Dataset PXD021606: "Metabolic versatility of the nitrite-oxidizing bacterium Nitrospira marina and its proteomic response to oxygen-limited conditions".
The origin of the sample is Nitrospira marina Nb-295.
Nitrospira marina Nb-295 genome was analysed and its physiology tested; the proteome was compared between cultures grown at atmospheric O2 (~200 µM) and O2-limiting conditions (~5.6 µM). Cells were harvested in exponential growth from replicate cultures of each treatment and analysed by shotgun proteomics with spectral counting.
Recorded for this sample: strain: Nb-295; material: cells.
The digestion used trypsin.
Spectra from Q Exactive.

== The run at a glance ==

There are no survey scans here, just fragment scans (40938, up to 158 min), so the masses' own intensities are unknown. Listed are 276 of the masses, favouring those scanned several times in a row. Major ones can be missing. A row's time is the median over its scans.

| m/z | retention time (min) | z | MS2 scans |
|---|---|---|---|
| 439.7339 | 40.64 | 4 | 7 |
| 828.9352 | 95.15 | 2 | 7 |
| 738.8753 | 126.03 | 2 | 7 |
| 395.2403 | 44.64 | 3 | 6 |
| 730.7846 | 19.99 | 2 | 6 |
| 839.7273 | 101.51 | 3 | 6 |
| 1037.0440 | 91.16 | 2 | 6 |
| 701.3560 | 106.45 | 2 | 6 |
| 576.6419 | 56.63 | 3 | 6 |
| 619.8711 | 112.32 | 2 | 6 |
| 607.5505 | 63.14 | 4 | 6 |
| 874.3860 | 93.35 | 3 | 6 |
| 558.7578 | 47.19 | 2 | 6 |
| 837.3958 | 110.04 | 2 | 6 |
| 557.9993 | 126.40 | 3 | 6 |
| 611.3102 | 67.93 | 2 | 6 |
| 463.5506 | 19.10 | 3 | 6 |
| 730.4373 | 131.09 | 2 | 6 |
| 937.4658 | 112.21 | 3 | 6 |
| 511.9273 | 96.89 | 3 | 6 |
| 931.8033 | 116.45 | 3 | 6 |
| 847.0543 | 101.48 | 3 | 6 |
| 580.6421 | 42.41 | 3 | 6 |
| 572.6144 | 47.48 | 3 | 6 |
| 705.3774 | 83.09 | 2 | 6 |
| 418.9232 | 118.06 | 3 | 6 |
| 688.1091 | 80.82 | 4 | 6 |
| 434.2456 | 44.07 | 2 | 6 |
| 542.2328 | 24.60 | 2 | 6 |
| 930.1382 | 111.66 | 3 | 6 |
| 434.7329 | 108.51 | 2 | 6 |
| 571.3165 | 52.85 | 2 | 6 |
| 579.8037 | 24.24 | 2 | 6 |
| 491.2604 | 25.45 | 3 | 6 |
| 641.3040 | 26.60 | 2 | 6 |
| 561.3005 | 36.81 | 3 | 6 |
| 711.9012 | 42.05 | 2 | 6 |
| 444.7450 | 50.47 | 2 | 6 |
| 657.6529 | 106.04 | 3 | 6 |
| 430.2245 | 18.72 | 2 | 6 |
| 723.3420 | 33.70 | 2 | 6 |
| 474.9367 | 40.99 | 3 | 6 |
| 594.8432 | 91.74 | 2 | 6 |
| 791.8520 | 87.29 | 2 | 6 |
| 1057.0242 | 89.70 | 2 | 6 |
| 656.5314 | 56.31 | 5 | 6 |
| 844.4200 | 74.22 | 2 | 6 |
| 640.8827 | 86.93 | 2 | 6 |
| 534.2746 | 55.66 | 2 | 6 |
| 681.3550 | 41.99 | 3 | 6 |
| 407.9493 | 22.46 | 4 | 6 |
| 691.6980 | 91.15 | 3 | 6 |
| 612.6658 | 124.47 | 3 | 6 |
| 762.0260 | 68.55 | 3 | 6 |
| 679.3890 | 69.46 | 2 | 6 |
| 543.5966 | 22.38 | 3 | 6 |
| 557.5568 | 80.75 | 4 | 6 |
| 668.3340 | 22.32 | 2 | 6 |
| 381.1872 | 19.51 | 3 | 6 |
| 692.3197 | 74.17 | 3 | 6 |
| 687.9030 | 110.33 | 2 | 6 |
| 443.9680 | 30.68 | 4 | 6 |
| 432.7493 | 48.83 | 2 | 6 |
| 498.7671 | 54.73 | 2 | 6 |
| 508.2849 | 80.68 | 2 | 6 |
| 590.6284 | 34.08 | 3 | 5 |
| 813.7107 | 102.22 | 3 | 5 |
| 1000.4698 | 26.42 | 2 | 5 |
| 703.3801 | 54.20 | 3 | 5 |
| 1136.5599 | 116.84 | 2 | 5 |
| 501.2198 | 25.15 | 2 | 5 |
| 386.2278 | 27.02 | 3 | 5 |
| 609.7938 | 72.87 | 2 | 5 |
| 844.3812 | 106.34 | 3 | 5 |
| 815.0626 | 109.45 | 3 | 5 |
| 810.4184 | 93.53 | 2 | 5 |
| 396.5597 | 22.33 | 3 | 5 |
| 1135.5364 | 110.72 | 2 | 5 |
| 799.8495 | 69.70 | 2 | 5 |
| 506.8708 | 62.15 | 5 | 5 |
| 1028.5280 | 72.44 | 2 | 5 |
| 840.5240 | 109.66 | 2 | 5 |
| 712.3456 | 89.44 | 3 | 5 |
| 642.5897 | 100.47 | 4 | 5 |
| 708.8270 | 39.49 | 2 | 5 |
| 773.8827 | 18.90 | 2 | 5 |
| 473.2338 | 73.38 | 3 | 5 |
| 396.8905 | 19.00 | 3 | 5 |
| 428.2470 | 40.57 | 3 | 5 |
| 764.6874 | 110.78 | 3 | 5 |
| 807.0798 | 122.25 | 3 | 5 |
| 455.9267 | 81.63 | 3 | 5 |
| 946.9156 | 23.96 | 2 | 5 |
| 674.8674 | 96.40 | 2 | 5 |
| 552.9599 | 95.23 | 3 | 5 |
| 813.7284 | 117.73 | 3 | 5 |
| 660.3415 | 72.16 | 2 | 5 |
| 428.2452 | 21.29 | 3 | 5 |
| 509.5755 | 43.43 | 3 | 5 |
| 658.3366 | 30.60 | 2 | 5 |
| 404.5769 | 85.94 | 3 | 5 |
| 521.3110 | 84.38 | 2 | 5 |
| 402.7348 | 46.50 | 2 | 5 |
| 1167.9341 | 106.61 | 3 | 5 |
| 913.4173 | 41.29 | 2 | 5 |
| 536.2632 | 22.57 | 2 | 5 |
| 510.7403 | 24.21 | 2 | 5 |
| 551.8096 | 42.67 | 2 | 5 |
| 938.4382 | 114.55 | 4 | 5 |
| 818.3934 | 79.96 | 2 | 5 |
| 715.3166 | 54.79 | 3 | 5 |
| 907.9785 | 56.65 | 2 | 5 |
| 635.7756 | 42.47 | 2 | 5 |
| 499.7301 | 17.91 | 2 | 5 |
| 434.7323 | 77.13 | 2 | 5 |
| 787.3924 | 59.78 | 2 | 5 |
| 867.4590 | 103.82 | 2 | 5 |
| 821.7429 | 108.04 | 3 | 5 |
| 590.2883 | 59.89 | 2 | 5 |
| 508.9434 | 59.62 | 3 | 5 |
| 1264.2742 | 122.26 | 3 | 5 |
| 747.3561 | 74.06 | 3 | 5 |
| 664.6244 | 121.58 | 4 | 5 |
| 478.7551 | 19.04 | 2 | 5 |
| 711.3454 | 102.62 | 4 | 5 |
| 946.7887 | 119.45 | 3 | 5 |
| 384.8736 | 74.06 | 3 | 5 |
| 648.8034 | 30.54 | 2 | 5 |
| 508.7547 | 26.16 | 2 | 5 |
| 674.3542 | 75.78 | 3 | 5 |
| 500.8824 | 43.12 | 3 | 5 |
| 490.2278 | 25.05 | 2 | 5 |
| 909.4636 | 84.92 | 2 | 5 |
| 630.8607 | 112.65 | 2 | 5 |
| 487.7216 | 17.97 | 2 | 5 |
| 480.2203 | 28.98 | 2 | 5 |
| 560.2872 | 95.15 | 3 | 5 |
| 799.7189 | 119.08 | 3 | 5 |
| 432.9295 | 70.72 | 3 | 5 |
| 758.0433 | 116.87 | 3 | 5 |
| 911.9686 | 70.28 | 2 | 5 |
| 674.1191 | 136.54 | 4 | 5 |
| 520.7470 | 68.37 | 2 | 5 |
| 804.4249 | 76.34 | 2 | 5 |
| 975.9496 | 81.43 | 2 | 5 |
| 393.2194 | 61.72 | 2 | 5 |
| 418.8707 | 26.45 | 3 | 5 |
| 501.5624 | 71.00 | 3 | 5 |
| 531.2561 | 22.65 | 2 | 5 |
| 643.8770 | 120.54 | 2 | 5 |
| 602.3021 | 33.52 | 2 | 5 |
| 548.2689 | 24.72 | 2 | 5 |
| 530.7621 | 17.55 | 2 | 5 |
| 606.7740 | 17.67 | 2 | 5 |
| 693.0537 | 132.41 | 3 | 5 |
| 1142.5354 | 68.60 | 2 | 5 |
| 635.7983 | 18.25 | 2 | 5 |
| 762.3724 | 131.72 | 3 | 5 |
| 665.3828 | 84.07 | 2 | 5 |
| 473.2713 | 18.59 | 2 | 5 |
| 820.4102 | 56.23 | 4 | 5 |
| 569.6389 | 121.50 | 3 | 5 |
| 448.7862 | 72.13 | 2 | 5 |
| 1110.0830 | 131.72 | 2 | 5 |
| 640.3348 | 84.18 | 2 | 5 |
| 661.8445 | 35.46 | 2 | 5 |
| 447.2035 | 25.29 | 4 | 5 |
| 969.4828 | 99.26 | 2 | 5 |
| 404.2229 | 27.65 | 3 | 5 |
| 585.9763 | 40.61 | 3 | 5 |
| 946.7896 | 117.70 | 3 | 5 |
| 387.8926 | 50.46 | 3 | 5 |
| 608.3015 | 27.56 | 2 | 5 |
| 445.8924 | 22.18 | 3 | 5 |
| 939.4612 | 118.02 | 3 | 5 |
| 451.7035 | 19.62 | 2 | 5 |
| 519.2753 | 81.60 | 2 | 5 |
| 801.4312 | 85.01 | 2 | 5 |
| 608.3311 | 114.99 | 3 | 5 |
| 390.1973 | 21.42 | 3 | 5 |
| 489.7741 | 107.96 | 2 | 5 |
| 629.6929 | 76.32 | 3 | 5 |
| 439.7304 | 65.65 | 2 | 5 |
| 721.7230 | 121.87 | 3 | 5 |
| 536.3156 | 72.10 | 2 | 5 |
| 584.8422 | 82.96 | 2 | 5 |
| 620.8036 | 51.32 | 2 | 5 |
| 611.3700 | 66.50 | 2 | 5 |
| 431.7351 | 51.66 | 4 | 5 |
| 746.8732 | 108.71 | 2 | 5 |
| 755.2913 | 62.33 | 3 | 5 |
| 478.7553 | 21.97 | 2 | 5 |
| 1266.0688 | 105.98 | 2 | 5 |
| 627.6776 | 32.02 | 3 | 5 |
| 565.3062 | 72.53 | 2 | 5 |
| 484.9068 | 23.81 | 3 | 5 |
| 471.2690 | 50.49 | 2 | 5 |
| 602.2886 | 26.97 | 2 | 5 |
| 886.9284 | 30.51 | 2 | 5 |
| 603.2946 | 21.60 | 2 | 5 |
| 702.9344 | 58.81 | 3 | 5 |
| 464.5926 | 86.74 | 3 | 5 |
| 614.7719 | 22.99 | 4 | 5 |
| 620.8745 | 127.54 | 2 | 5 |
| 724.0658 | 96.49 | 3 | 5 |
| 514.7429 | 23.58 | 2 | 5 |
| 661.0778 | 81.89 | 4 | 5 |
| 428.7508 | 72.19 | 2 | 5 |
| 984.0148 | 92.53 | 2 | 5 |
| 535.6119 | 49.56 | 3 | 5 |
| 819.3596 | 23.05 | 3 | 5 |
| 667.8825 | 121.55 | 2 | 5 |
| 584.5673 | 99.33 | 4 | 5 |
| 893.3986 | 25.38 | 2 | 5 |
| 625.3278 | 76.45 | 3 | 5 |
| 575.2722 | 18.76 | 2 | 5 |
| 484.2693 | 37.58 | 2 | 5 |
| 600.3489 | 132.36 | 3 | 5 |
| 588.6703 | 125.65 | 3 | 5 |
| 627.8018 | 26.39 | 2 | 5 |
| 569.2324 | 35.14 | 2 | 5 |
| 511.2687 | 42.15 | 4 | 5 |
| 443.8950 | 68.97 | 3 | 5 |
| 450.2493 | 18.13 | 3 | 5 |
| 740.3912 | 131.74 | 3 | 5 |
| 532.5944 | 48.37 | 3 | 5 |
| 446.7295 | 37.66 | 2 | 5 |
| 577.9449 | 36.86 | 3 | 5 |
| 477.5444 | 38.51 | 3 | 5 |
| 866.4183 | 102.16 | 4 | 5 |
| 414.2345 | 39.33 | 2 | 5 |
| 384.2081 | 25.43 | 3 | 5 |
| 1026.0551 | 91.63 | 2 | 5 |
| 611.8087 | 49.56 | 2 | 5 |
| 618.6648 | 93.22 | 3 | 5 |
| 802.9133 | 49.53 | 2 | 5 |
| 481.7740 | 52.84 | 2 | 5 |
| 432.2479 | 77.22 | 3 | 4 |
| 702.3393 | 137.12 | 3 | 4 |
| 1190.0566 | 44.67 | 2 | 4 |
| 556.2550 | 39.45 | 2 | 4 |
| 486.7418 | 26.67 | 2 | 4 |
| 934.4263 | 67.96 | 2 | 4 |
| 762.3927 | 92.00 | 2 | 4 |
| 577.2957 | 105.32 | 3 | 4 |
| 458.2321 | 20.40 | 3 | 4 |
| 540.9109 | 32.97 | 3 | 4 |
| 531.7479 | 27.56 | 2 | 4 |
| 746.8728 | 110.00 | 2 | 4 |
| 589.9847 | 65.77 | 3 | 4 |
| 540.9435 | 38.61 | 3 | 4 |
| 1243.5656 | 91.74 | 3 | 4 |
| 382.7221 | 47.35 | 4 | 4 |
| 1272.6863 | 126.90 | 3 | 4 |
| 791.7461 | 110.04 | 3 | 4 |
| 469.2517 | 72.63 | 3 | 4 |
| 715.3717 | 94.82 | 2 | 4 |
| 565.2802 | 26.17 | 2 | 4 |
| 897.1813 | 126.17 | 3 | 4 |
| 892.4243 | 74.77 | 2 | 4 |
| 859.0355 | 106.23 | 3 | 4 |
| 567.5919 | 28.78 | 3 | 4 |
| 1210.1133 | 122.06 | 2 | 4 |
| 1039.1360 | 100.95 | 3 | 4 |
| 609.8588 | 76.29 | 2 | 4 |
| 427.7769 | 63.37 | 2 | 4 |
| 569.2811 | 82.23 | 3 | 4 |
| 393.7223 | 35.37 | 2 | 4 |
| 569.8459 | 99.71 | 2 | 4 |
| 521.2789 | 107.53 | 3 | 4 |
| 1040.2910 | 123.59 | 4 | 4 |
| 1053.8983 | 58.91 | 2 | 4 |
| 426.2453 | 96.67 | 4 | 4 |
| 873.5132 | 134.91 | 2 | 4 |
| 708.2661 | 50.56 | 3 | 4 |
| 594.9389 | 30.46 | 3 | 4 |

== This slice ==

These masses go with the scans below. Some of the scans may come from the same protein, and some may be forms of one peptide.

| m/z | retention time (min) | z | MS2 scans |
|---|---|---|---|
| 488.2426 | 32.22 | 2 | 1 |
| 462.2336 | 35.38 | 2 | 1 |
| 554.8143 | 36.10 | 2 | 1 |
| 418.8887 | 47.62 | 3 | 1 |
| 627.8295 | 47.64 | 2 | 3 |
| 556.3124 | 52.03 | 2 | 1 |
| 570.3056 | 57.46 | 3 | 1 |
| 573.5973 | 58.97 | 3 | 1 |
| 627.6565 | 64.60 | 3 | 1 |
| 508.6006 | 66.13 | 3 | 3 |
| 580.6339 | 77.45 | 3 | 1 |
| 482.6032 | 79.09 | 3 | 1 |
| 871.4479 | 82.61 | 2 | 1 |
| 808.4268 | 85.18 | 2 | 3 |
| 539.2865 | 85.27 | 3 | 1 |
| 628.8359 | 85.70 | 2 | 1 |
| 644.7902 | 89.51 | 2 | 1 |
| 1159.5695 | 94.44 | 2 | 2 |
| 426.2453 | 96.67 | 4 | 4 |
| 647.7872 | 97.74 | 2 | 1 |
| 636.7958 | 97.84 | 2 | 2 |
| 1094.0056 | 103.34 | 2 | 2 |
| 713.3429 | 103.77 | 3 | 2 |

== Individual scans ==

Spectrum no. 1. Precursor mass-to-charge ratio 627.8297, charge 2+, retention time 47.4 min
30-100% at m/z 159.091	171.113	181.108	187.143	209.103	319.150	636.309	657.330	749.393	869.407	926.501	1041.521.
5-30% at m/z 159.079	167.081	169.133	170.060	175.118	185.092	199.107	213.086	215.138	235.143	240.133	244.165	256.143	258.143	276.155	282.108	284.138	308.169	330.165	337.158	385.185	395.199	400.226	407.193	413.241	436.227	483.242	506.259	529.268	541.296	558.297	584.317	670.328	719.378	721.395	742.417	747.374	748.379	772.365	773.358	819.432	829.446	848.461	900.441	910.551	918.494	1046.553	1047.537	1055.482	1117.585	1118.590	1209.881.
Peak identities: 276.155 [y2+ +EK]; 748.379 [y6+]; 819.432 [y7+ +A]; 918.494 [y8+ +V]; 1046.553 [y9+ +Q]; 1117.585 [y10+ +A]; 209.103 [b2+ +HA]; 337.158 [b3+ +Q]; 436.227 [b4+ +V]; 636.309 [b6+ +AE]; 258.143 [y2-H2O+]; 319.150 [b3-H2O+]; 181.108 [a2+]; 1118.590 [y10+ isotope]
Match: HAQVAEMVLEK, 99%
Source protein: Transcription termination factor Rho (rho, A0A0K2G8R5, Nitrospira moscoviensis)

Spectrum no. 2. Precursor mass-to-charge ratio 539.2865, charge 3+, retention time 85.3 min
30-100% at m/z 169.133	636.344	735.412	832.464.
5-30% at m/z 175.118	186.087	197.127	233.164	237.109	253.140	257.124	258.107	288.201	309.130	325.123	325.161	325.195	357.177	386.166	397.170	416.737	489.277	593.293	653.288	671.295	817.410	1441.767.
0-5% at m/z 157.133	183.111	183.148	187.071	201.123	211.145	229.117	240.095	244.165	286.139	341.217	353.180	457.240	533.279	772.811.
Peak identities: 175.118 [y1+ +R]; 489.277 [y4+ +NTV]; 636.344 [y5+ +F]; 735.412 [y6+ +V]; 832.464 [y7+ +P]; 416.737 [y7++]; 257.124 [b3+ +AGQ]; 386.166 [b4+ +E]; 671.295 [b7+ +VEG]; 240.095 [b3-NH3+]; 653.288 [b7-H2O+]; 533.279 [precursor-H2O+++]; 169.133 [internal PV-CO]; 183.111 [internal TV-H2O]; 183.148 [internal IP-CO]; 186.087 [internal GQ]; 187.071 [internal EG]; 197.127 [internal PV]; 201.123 [internal TV]; 211.145 [internal IP]; 229.117 [internal EV]; 258.107 [internal QE]; 286.139 [internal VEG]; 357.177 [internal QEV]
Match: AGQEVEGIPVFNTVR, 99%
Source protein: Succinate--CoA ligase [ADP-forming] subunit alpha (sucD, A0ABM8QH28, Nitrospira defluvii)

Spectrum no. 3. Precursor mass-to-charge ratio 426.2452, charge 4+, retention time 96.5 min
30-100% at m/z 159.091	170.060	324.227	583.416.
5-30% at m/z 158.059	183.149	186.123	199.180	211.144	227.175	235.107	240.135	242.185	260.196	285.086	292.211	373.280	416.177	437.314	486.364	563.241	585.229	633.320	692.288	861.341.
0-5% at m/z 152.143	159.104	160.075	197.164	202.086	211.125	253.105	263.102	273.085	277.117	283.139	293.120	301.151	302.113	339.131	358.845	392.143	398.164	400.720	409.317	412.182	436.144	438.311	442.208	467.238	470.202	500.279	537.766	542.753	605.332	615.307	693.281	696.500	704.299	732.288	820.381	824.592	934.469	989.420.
Peak identities: 260.196 [y2+ +IK]; 373.280 [y3+ +L]; 486.364 [y4+ +L]; 583.416 [y5+ +P]; 292.211 [y5++]; 696.500 [y6+ +L]; 824.592 [y7+ +K]; 302.113 [b2+ +WD]; 242.185 [y2-H2O+]; 470.202 [b4-NH3+]; 585.229 [b5-NH3+]; 293.120 [b5-NH3++]; 861.341 [b7-NH3+]; 301.151 [internal DGK]; 324.227 [internal LPL]; 392.143 [internal DFE]; 416.177 [internal DGKD]; 437.314 [internal LPLL]; 159.091 [immonium W]
Match: WDGKDFEKLPLLIK, 99%
Source protein: Aconitate hydratase A (acnA, A0A0K2G845, Nitrospira moscoviensis)

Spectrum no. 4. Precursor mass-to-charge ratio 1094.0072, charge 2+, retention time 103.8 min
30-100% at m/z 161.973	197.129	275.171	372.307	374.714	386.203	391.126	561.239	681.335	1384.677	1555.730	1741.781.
Peak identities: 275.171 [y3+ +AGK]; 681.335 [y6+ +FMQ]; 1555.730 [y14+]; 1741.781 [y16+ +DA]; 561.239 [b5+]; 386.203 [y4-NH3+]; 391.126 [internal M[Oxidation]QD]
Match: VAM[Oxidation]QDATAQMAMLQFMQAGK, 85%; alternatively another sequence or form, 15%
Source protein: Aconitate hydratase A (acnA, A0A0K2G845, Nitrospira moscoviensis)

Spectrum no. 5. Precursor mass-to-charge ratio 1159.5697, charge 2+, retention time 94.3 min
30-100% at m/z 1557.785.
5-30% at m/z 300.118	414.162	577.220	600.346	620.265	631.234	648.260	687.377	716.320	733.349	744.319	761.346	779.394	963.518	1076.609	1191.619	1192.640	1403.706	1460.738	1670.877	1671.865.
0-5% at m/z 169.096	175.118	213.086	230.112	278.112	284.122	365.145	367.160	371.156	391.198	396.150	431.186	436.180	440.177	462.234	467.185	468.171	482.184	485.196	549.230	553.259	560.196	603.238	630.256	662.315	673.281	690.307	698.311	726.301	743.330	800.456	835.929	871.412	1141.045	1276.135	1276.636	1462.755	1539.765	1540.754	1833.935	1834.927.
Peak identities: 175.118 [y1+ +R]; 600.346 [y5+]; 687.377 [y6+ +S]; 800.456 [y7+ +I]; 963.518 [y8+ +Y]; 1076.609 [y9+ +I]; 1191.619 [y10+ +D]; 1403.706 [y12+ +PD]; 1460.738 [y13+ +G]; 1557.785 [y14+ +P]; 779.394 [y14++]; 1670.877 [y15+ +L]; 835.929 [y15++]; 1833.935 [y16+ +Y]; 169.096 [b2+ +AP]; 284.122 [b3+ +D]; 371.156 [b4+ +S]; 485.196 [b5+ +N]; 648.260 [b6+ +Y]; 761.346 [b7+ +L]; 1539.765 [y14-H2O+]; 1540.754 [y14-NH3+]; 467.185 [b5-H2O+]; 468.171 [b5-NH3+]; 630.256 [b6-H2O+]; 631.234 [b6-NH3+]; 743.330 [b7-H2O+]; 744.319 [b7-NH3+]; 620.265 [a6+]; 733.349 [a7+]; 213.086 [internal PD]; 278.112 [internal NY]; 300.118 [internal PDS]; 365.145 [internal SNY]; 367.160 [internal PGPD]; 391.198 [internal NYL]; 414.162 [internal PDSN]; 482.184 [internal PGPDD]; 577.220 [internal PDSNY]; 690.307 [internal PDSNYL]
Match: APDSNYLPGPDDIYISPSQIR, 99%
Source protein: Transcription termination factor Rho (rho, A0A0K2G8R5, Nitrospira moscoviensis)

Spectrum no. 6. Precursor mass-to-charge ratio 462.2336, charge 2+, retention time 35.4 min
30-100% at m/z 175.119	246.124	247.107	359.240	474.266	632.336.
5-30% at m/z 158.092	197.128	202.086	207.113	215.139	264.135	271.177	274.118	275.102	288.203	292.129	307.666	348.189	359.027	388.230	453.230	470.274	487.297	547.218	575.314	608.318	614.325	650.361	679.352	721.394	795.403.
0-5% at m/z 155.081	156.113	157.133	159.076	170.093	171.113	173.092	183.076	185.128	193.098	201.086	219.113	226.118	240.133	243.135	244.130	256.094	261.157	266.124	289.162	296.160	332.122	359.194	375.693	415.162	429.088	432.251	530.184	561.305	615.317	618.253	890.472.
Peak identities: 175.119 [y1+ +R]; 288.203 [y2+ +L]; 359.240 [y3+ +A]; 474.266 [y4+ +D]; 575.314 [y5+ +T]; 632.336 [y6+ +G]; 795.403 [y7+ +Y]; 292.129 [b2+ +QY]; 158.092 [y1-NH3+]; 271.177 [y2-NH3+]; 614.325 [y6-H2O+]; 307.666 [y6-H2O++]; 274.118 [b2-H2O+]; 275.102 [b2-NH3+]; 332.122 [b3-NH3+]; 547.218 [b5-H2O+]; 618.253 [b6-H2O+]; 264.135 [a2+]; 453.230 [precursor-H2O++]; 157.133 [internal AL-CO]; 159.076 [internal GT]; 185.128 [internal AL]
Match: QYGTDALR, 99%
Source protein: Valine--tRNA ligase (valS, A0ABM8R2G2, Nitrospira defluvii)

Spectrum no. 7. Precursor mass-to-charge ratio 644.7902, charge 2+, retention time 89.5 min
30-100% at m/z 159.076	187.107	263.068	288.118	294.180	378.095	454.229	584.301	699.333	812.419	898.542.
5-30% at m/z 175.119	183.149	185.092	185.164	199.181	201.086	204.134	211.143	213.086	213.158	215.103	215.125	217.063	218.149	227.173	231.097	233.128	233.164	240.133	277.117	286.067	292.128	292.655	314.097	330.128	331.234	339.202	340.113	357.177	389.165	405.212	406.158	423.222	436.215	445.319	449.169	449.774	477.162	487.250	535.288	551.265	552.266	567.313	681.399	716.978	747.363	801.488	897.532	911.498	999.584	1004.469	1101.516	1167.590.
Peak identities: 294.180 [y2+ +FK]; 423.222 [y3+ +E]; 552.266 [y4+ +E]; 699.333 [y5+ +F]; 812.419 [y6+ +I]; 263.068 [b2+ +M[Oxidation]D]; 378.095 [b3+ +D]; 477.162 [b4+ +V]; 405.212 [y3-H2O+]; 314.097 [b3-CH4SO+]; 449.169 [a4+]; 330.128 [internal DDV]; 406.158 [internal FEE]
Match: M[Oxidation]DDVIFEEFK, 99%
Source protein: Transcription termination factor Rho (rho, A0A0K2G8R5, Nitrospira moscoviensis)

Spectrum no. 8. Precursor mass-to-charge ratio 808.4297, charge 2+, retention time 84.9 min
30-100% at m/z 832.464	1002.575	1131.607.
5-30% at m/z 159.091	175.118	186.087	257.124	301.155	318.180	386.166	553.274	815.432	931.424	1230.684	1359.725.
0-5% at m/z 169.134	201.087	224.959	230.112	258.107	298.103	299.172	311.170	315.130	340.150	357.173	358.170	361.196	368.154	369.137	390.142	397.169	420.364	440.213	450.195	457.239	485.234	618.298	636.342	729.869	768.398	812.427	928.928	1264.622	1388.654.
Same neutral mass as scan 2, at another charge and at about the same time. The peaks in common include scan 2's b3+, b4+, y1+, y5+ and y7+.
Peak identities: 175.118 [y1+ +R]; 636.342 [y5+]; 832.464 [y7+ +PV]; 1002.575 [y9+ +GI]; 1131.607 [y10+ +E]; 1230.684 [y11+ +V]; 1359.725 [y12+ +E]; 257.124 [b3+ +AGQ]; 386.166 [b4+ +E]; 485.234 [b5+ +V]; 815.432 [y7-NH3+]; 368.154 [b4-H2O+]; 369.137 [b4-NH3+]; 358.170 [a4+]; 457.239 [a5+]; 186.087 [internal GQ]; 230.112 [internal QE-CO]; 258.107 [internal QE]; 315.130 [internal GQE]; 357.173 [internal QEV]
Match: AGQEVEGIPVFNTVR, 99%
Source protein: Succinate--CoA ligase [ADP-forming] subunit alpha (sucD, A0ABM8QH28, Nitrospira defluvii)

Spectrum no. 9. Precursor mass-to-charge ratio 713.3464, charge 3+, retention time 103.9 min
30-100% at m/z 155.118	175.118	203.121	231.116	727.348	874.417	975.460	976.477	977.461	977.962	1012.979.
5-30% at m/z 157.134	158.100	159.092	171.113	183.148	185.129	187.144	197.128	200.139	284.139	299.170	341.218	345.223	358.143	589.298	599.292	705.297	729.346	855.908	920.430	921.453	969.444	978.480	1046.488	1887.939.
Peak identities: 175.118 [y1+ +R]; 599.292 [y4+ +NYF]; 727.348 [y5+ +Q]; 874.417 [y6+ +F]; 975.460 [y7+ +T]; 920.430 [y15++]; 1012.979 [y17++ +AN]; 185.129 [b2+ +IA]; 299.170 [b3+ +N]; 977.461 [b9+]; 1046.488 [b10-H2O+]; 157.134 [a2+]
Match: IANENQTLASVTFQNYFR, carrying a sodium ion in place of a proton (+21.982 Da) at an undetermined site, 90%
Source protein: Protein translocase subunit SecA (secA, A0A0K2G7Q5, Nitrospira moscoviensis)

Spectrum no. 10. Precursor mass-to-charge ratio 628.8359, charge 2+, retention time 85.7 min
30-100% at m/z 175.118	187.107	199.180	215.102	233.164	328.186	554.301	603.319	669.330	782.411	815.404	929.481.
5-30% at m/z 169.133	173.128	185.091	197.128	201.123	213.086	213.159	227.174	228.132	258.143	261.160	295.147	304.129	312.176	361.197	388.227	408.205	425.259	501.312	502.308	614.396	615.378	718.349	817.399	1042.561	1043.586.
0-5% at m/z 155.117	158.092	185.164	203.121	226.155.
Peak identities: 175.118 [y1+ +R]; 312.176 [y2+ +H]; 425.259 [y3+ +I]; 554.301 [y4+ +E]; 669.330 [y5+ +D]; 782.411 [y6+ +I]; 929.481 [y7+ +F]; 1042.561 [y8+ +L]; 215.102 [b2+ +DV]; 328.186 [b3+ +L]; 158.092 [y1-NH3+]; 295.147 [y2-NH3+]; 187.107 [a2+]; 185.164 [internal VL-CO]; 213.159 [internal VL]; 233.164 [internal LF-CO]; 261.160 [internal LF]
Match: DVLFIDEIHR, 99%
Source protein: Holliday junction branch migration complex subunit RuvB (ruvB, A0A0K2G7E4, Nitrospira moscoviensis)

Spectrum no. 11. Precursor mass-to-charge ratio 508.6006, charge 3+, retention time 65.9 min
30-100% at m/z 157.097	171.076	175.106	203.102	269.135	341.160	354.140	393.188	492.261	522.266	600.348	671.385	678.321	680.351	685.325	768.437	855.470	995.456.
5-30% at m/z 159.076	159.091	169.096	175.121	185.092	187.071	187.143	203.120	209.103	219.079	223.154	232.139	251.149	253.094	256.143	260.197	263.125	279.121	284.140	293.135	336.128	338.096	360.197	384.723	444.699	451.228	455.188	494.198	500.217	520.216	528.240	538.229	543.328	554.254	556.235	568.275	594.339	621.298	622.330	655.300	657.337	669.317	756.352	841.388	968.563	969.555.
Peak identities: 260.197 [y2+ +LK]; 543.328 [y4+ +PW]; 600.348 [y5+ +G]; 671.385 [y6+ +A]; 768.437 [y7+ +P]; 384.723 [y7++]; 855.470 [y8+ +S]; 968.563 [y9+ +I]; 203.102 [b2+ +TT]; 556.235 [b5+ +TDH]; 669.317 [b6+ +I]; 756.352 [b7+ +S]; 185.092 [b2-H2O+]; 538.229 [b5-H2O+]; 175.106 [a2+]; 528.240 [a5+]; 336.128 [internal TDH-H2O]; 341.160 [internal GPW]; 354.140 [internal TDH]; 455.188 [internal TTDH]; 622.330 [internal PAGPWL]; 159.091 [immonium W]
Match: TTTDHISPAGPWLK, 99%
Source protein: Aconitate hydratase A (acnA, A0A0K2G845, Nitrospira moscoviensis)

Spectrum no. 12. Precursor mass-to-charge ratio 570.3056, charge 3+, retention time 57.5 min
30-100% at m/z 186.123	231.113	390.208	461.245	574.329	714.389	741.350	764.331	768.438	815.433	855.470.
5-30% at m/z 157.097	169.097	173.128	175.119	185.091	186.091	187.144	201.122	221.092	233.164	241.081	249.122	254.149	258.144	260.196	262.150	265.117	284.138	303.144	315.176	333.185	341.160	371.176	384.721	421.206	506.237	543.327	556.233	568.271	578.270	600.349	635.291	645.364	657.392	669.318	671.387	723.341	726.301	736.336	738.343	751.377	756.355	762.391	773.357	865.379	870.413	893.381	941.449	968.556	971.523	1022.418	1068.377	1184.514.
Relative to scan 11, this peptide measures about 185.12 Da heavier. The peaks in common include that scan's y2+, y4+, y5+, y6+, y7+, y7++, y8+ and y9+. Moved by the same mass: that scan's b5+ to 741.350 (b7+ here).
Peak identities: 260.196 [y2+ +LK]; 543.327 [y4+ +PW]; 600.349 [y5+ +G]; 671.387 [y6+ +A]; 768.438 [y7+ +P]; 384.721 [y7++]; 855.470 [y8+ +S]; 968.556 [y9+ +I]; 762.391 [y14++]; 186.123 [b2+ +GK]; 741.350 [b7+]; 371.176 [b7++]; 169.097 [b2-NH3+]; 723.341 [b7-H2O+]; 341.160 [internal GPW]
Match: GKTTTDHISPAGPWLK, 99%
Source protein: Aconitate hydratase A (acnA, A0A0K2G845, Nitrospira moscoviensis)

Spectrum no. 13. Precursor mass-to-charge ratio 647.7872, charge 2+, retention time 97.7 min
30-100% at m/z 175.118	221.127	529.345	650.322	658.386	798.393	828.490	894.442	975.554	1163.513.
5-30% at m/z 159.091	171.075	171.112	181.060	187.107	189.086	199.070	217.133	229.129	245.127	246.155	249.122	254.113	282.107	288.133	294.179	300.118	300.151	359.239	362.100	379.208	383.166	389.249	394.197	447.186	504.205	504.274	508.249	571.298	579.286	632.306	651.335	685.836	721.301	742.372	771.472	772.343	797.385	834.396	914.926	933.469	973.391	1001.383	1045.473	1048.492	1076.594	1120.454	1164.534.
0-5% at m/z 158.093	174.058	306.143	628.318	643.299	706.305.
Peak identities: 294.179 [y2+ +FK]; 834.396 [y6+]; 933.469 [y7+ +V]; 1048.492 [y8+ +D]; 1163.513 [y9+ +D]; 362.100 [b3+ +MDD]; 1001.383 [b8+]; 973.391 [a8+]
Match: MDDVIFEEFK, carrying a sodium ion in place of a proton (+21.982 Da) at an undetermined site, 40%; alternatively another sequence or form, 60%
Source protein: Transcription termination factor Rho (rho, A0A0K2G8R5, Nitrospira moscoviensis), if the peptide is right

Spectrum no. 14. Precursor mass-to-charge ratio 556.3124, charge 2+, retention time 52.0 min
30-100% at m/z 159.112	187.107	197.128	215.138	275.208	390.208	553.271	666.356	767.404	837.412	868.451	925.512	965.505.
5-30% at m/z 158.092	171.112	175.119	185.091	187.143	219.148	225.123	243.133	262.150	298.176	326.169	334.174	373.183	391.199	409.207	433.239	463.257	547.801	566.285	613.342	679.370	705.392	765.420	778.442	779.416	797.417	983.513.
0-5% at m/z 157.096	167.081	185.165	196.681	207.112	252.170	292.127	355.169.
Peak identities: 275.208 [y2+ +KK]; 566.285 [y5+ +GPD[Cation:Na]]; 679.370 [y6+ +I]; 778.442 [y7+ +V]; 925.512 [y8+ +F]; 463.257 [y8++]; 187.107 [b2+ +SV]; 334.174 [b3+ +F]; 433.239 [b4+ +V]; 837.412 [b8+]; 965.505 [b9+ +K]; 159.112 [a2+]; 547.801 [precursor-NH3++]
Match: SVFVIGPDKK with a sodium ion in place of a proton (+21.982 Da) (unlocalised), 90%
Source protein: Peroxiredoxin (bcp3, A0A0K2GCR5, Nitrospira moscoviensis)

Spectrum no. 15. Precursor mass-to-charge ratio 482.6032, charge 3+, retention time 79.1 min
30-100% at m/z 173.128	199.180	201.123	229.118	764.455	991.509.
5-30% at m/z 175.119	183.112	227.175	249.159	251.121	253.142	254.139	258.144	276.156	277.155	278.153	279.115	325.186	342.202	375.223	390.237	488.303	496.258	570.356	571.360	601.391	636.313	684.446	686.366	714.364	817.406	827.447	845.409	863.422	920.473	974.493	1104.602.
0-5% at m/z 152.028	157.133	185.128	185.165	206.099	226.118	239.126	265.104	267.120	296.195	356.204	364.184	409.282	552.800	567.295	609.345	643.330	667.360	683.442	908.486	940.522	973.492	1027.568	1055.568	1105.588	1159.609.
Peak identities: 278.153 [y2+ +MK]; 636.313 [y5+ +PNF]; 920.473 [y8+ +GAR]; 991.509 [y9+ +A]; 496.258 [y9++]; 1104.602 [y10+ +I]; 552.800 [y10++]; 609.345 [y11++ +L]; 229.118 [b2+ +ID]; 342.202 [b3+ +L]; 974.493 [y9-NH3+]; 201.123 [a2+]; 356.204 [internal AGAR]
Match: IDLIAGARPNFMK, 99%
Source protein: UDP-N-acetylglucosamine 2-epimerase (wecB, A0ABM8RWX3, Nitrospira defluvii)

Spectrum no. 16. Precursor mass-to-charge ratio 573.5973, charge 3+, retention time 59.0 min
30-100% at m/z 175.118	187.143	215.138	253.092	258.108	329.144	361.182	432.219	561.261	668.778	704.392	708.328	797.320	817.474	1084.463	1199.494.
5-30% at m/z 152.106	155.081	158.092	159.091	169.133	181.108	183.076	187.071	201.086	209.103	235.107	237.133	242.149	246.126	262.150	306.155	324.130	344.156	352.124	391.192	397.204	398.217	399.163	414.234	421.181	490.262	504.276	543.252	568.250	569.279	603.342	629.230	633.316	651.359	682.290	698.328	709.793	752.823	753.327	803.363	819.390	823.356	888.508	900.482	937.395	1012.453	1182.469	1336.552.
Peak identities: 175.118 [y1+ +R]; 361.182 [y3+ +GE]; 432.219 [y4+ +A]; 561.261 [y5+ +E]; 708.328 [y6+ +F]; 823.356 [y7+ +D]; 937.395 [y8+ +N]; 1084.463 [y9+ +F]; 1199.494 [y10+ +D]; 1336.552 [y11+ +H]; 668.778 [y11++]; 752.823 [y13++ +PA]; 215.138 [b2+ +IT]; 158.092 [y1-NH3+]; 344.156 [y3-NH3+]; 543.252 [y5-H2O+]; 1182.469 [y10-NH3+]; 187.143 [a2+]; 181.108 [internal AH-CO]; 183.076 [internal EA-H2O]; 187.071 [internal GE]; 201.086 [internal EA]; 209.103 [internal AH]; 253.092 [internal HD]; 258.108 [internal EAG]; 306.155 [internal PAH]; 324.130 [internal AHD]; 421.181 [internal PAHD]; 568.250 [internal PAHDF]; 682.290 [internal PAHDFN]; 753.327 [y13++ isotope]
Match: ITPAHDFNDFEAGER, 99%
Source protein: Valine--tRNA ligase (valS, A0ABM8R2G2, Nitrospira defluvii)

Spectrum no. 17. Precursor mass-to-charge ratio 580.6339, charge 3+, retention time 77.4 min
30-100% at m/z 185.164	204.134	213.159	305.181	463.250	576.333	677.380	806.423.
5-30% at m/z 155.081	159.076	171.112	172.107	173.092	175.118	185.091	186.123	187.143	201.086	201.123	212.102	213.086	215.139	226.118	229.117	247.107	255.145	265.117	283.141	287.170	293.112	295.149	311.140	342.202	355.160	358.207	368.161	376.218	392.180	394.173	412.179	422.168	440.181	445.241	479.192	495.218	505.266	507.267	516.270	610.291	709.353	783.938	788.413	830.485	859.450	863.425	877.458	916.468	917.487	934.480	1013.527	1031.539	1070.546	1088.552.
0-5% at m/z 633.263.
Peak identities: 204.134 [y2+ +GK]; 305.181 [y3+ +T]; 376.218 [y4+ +A]; 463.250 [y5+ +S]; 576.333 [y6+ +I]; 677.380 [y7+ +T]; 877.458 [y9+ +AE]; 1031.539 [y11+ +PG]; 516.270 [y11++]; 1088.552 [y12+ +G]; 213.159 [b2+ +IV]; 342.202 [b3+ +E]; 505.266 [b4+ +Y]; 709.353 [b6+ +FG]; 863.425 [b8+ +PG]; 186.123 [y2-H2O+]; 287.170 [y3-H2O+]; 358.207 [y4-H2O+]; 445.241 [y5-H2O+]; 859.450 [y9-H2O+]; 1013.527 [y11-H2O+]; 507.267 [y11-H2O++]; 1070.546 [y12-H2O+]; 185.164 [a2+]; 155.081 [internal GP]; 159.076 [internal SA]; 173.092 [internal AT]; 187.143 [internal TI-CO]; 201.086 [internal AE]; 201.123 [internal IS]; 212.102 [internal GPG]; 215.139 [internal TI]; 226.118 [internal PGA]; 229.117 [internal VE]; 265.117 [internal EY-CO]; 283.141 [internal GPGA]; 293.112 [internal EY]; 311.140 [internal YF]; 355.160 [internal PGAE]; 368.161 [internal YFG]; 392.180 [internal VEY]; 422.168 [internal EYF-H2O]; 440.181 [internal EYF]
Match: IVEYFGPGAETISATGK, 99%
Source protein: Aconitate hydratase A (acnA, A0A0K2G845, Nitrospira moscoviensis)

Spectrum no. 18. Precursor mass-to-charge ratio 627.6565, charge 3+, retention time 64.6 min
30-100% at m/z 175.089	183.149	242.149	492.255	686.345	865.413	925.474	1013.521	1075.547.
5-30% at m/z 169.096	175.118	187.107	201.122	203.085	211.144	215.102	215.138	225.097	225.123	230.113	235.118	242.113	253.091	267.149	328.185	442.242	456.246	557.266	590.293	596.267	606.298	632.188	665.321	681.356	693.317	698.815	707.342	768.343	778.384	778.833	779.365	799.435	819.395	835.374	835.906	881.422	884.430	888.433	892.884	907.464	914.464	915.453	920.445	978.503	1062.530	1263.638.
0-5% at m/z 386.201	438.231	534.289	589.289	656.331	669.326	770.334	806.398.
Peak identities: 175.118 [y1+ +R]; 492.255 [y4+ +PYG]; 606.298 [y5+ +N]; 707.342 [y6+ +T]; 778.384 [y7+ +A]; 865.413 [y8+ +S]; 978.503 [y9+ +L]; 1075.547 [y10+ +P]; 779.365 [y14++]; 835.906 [y15++ +L]; 884.430 [y16++ +P]; 211.144 [b2+ +LP]; 806.398 [b7+]; 686.345 [b13-H2O++]; 183.149 [a2+]; 693.317 [internal PLTEDH]
Match: LPLTEDHPLSATNPYGR, 99%
Source protein: UDP-glucose 4-epimerase (galE, D8PHY3, Nitrospira defluvii)

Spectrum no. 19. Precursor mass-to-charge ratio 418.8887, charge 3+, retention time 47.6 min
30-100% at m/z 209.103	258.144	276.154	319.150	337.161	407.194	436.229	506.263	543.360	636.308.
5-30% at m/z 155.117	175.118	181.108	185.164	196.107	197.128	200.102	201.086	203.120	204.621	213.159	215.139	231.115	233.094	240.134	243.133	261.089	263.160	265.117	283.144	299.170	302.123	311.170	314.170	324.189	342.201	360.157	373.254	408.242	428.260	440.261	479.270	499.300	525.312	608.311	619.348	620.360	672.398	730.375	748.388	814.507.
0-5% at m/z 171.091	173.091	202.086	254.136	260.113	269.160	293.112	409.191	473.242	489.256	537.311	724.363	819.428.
Same neutral mass as scan 1, in a different charge state and at about the same time. Recurring here: that scan's b2+, b3+, b4+, b6+, y2+, y6+ and y7+.
Peak identities: 276.154 [y2+ +EK]; 619.348 [y5+ +MVL]; 748.388 [y6+ +E]; 819.428 [y7+ +A]; 209.103 [b2+ +HA]; 337.161 [b3+ +Q]; 436.229 [b4+ +V]; 254.136 [b5++ +A]; 636.308 [b6+ +E]; 258.144 [y2-H2O+]; 730.375 [y6-H2O+]; 319.150 [b3-H2O+]; 489.256 [b5-H2O+]; 181.108 [a2+]; 608.311 [a6+]; 173.091 [internal AE-CO]; 185.164 [internal VL-CO]; 200.102 [internal AQ]; 201.086 [internal AE]; 203.120 [internal MV-CO]; 213.159 [internal VL]; 215.139 [internal LE-CO]; 231.115 [internal MV]; 233.094 [internal EM-CO]; 243.133 [internal LE]; 261.089 [internal EM]; 299.170 [internal AQV]; 324.189 [internal VLE-H2O]; 342.201 [internal VLE]; 360.157 [internal EMV]; 473.242 [internal EMVL]
Match: HAQVAEMVLEK, 99%
Source protein: Transcription termination factor Rho (rho, A0A0K2G8R5, Nitrospira moscoviensis)

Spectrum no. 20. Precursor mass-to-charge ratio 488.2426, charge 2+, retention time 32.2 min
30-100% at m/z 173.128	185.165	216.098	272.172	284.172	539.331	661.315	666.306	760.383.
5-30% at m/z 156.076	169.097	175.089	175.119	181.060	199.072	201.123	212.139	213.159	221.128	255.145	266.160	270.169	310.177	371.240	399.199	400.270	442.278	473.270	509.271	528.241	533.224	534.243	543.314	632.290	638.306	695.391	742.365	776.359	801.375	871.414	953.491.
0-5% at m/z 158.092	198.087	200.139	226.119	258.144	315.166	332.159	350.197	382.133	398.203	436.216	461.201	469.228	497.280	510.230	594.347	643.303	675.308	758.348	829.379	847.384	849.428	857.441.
Peak identities: 310.177 [y2+ +YK]; 461.201 [y3+ +E[Cation:Na]]; 661.315 [y5+ +TV]; 760.383 [y6+ +V]; 216.098 [b2+ +SQ]; 315.166 [b3+ +V]; 666.306 [b6+ +TVE[Cation:Na]]; 643.303 [y5-H2O+]; 871.414 [y7-NH3+]; 436.216 [y7-NH3++]; 198.087 [b2-H2O+]; 199.072 [b2-NH3+]; 398.203 [b4-H2O+]
Match: SQVTVEYK with a sodium ion in place of a proton (+21.982 Da); the site is not settled, 90%
Source protein: S-adenosylmethionine synthase (metK, A0ABM8QGP4, Nitrospira defluvii)

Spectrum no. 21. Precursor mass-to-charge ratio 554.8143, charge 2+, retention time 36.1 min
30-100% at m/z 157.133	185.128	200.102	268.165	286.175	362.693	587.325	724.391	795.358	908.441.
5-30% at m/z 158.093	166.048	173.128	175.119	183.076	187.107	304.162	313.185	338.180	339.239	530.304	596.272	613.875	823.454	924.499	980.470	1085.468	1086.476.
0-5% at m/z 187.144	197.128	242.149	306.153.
Peak identities: -
Match: unknown

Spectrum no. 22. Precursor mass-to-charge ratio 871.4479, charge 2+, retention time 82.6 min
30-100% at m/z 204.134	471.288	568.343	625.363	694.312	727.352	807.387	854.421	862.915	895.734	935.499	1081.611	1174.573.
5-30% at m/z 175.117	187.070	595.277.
Peak identities: 204.134 [y2+ +GK]; 471.288 [y5+ +PGL]; 568.343 [y6+ +P]; 625.363 [y7+ +G]; 935.499 [y9+ +FY]; 187.070 [b2+ +GE]; 694.312 [b7+]; 807.387 [b8+ +I]
Match: GEALDHAIFYGPPGLGK, 90%
Source protein: a variant or close relative of Holliday junction branch migration complex subunit RuvB (ruvB, A0A0K2G7E4, Nitrospira moscoviensis)

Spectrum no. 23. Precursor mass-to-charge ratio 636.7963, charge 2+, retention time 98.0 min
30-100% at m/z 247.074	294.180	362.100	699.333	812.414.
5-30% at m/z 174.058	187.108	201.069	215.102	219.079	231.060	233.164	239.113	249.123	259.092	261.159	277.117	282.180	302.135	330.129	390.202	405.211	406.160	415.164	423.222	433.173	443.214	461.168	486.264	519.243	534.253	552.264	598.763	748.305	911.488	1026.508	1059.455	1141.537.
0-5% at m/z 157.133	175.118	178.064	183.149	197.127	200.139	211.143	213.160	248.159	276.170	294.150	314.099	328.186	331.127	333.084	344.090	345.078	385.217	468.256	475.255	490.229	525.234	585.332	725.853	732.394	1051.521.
Against scan 7, this peptide measures about 15.99 Da lighter. Shared peaks include scan 7's y2+, y3+, y4+, y5+ and y6+. Shifted by that mass: scan 7's b2+ to 247.074, b3+ to 362.100, b4+ to 461.168.
Peak identities: 294.180 [y2+ +FK]; 423.222 [y3+ +E]; 552.264 [y4+ +E]; 699.333 [y5+ +F]; 812.414 [y6+ +I]; 911.488 [y7+ +V]; 1026.508 [y8+ +D]; 1141.537 [y9+ +D]; 247.074 [b2+ +MD]; 362.100 [b3+ +D]; 461.168 [b4+ +V]; 276.170 [y2-H2O+]; 405.211 [y3-H2O+]; 534.253 [y4-H2O+]; 344.090 [b3-H2O+]; 219.079 [a2+]; 433.173 [a4+]; 187.108 [internal DV-CO]; 213.160 [internal VI]; 215.102 [internal DV]; 231.060 [internal DD]; 233.164 [internal IF-CO]; 249.123 [internal FE-CO]; 259.092 [internal EE]; 261.159 [internal IF]; 277.117 [internal FE]; 328.186 [internal DVI]; 330.129 [internal DDV]; 390.202 [internal IFE]; 406.160 [internal FEE]; 443.214 [internal DDVI]; 475.255 [internal DVIF]; 519.243 [internal IFEE]
Match: MDDVIFEEFK, 99%
Source protein: Transcription termination factor Rho (rho, A0A0K2G8R5, Nitrospira moscoviensis)

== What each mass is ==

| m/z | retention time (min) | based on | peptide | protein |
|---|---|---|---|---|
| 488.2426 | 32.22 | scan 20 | SQVTVEYK with a sodium ion in place of a proton (+21.982 Da) (unlocalised) | metK |
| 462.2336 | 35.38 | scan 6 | QYGTDALR | valS |
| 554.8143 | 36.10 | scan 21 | not assigned | - |
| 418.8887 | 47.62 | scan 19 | HAQVAEMVLEK | rho |
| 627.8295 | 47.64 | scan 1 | HAQVAEMVLEK | rho |
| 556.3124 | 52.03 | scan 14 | SVFVIGPDKK + a sodium ion in place of a proton (+21.982 Da) (site open) | bcp3 |
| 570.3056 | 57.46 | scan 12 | GKTTTDHISPAGPWLK | acnA |
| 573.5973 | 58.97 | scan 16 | ITPAHDFNDFEAGER | valS |
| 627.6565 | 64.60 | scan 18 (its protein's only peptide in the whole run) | LPLTEDHPLSATNPYGR | galE (rests on one peptide) |
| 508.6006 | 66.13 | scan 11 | TTTDHISPAGPWLK | acnA |
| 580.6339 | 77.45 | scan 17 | IVEYFGPGAETISATGK | acnA |
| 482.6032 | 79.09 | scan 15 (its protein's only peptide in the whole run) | IDLIAGARPNFMK | wecB (rests on one peptide) |
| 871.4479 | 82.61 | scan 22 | GEALDHAIFYGPPGLGK | a variant or close relative of ruvB |
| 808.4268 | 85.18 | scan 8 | AGQEVEGIPVFNTVR | sucD |
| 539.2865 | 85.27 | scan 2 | AGQEVEGIPVFNTVR | sucD |
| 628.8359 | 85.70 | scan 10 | DVLFIDEIHR | ruvB |
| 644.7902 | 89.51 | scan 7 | M[Oxidation]DDVIFEEFK | rho |
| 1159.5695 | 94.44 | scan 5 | APDSNYLPGPDDIYISPSQIR | rho |
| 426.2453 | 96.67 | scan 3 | WDGKDFEKLPLLIK | acnA |
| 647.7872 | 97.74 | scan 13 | MDDVIFEEFK plus a sodium ion in place of a proton (+21.982 Da), site not determined (only a guess) | rho, if the peptide is right |
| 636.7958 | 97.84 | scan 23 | MDDVIFEEFK | rho |
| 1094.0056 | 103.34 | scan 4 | VAM[Oxidation]QDATAQMAMLQFMQAGK | acnA |
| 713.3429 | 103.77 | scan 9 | IANENQTLASVTFQNYFR plus a sodium ion in place of a proton (+21.982 Da), site not determined | secA |

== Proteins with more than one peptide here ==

- Scans 1, 5, 7, 19 and 23: 3 peptides of Transcription termination factor Rho (rho, A0A0K2G8R5, Nitrospira moscoviensis). These scans cover residues 75-95, 244-254 and 332-341 of its 423 residues. Scan 13 may belong here too.
- Scans 3, 4, 11, 12 and 17: 5 peptides of Aconitate hydratase A (acnA, A0A0K2G845, Nitrospira moscoviensis). These scans cover residues 61-80, 229-245, 545-558 and 561-576 of its 748 residues.
- Scans 6 and 16: 2 peptides of Valine--tRNA ligase (valS, A0ABM8R2G2, Nitrospira defluvii). These scans cover residues 278-292 and 572-579 of its 920 residues.
- Scans 10 and 22: 2 peptides of Holliday junction branch migration complex subunit RuvB (ruvB, A0A0K2G7E4, Nitrospira moscoviensis) or of its close relatives.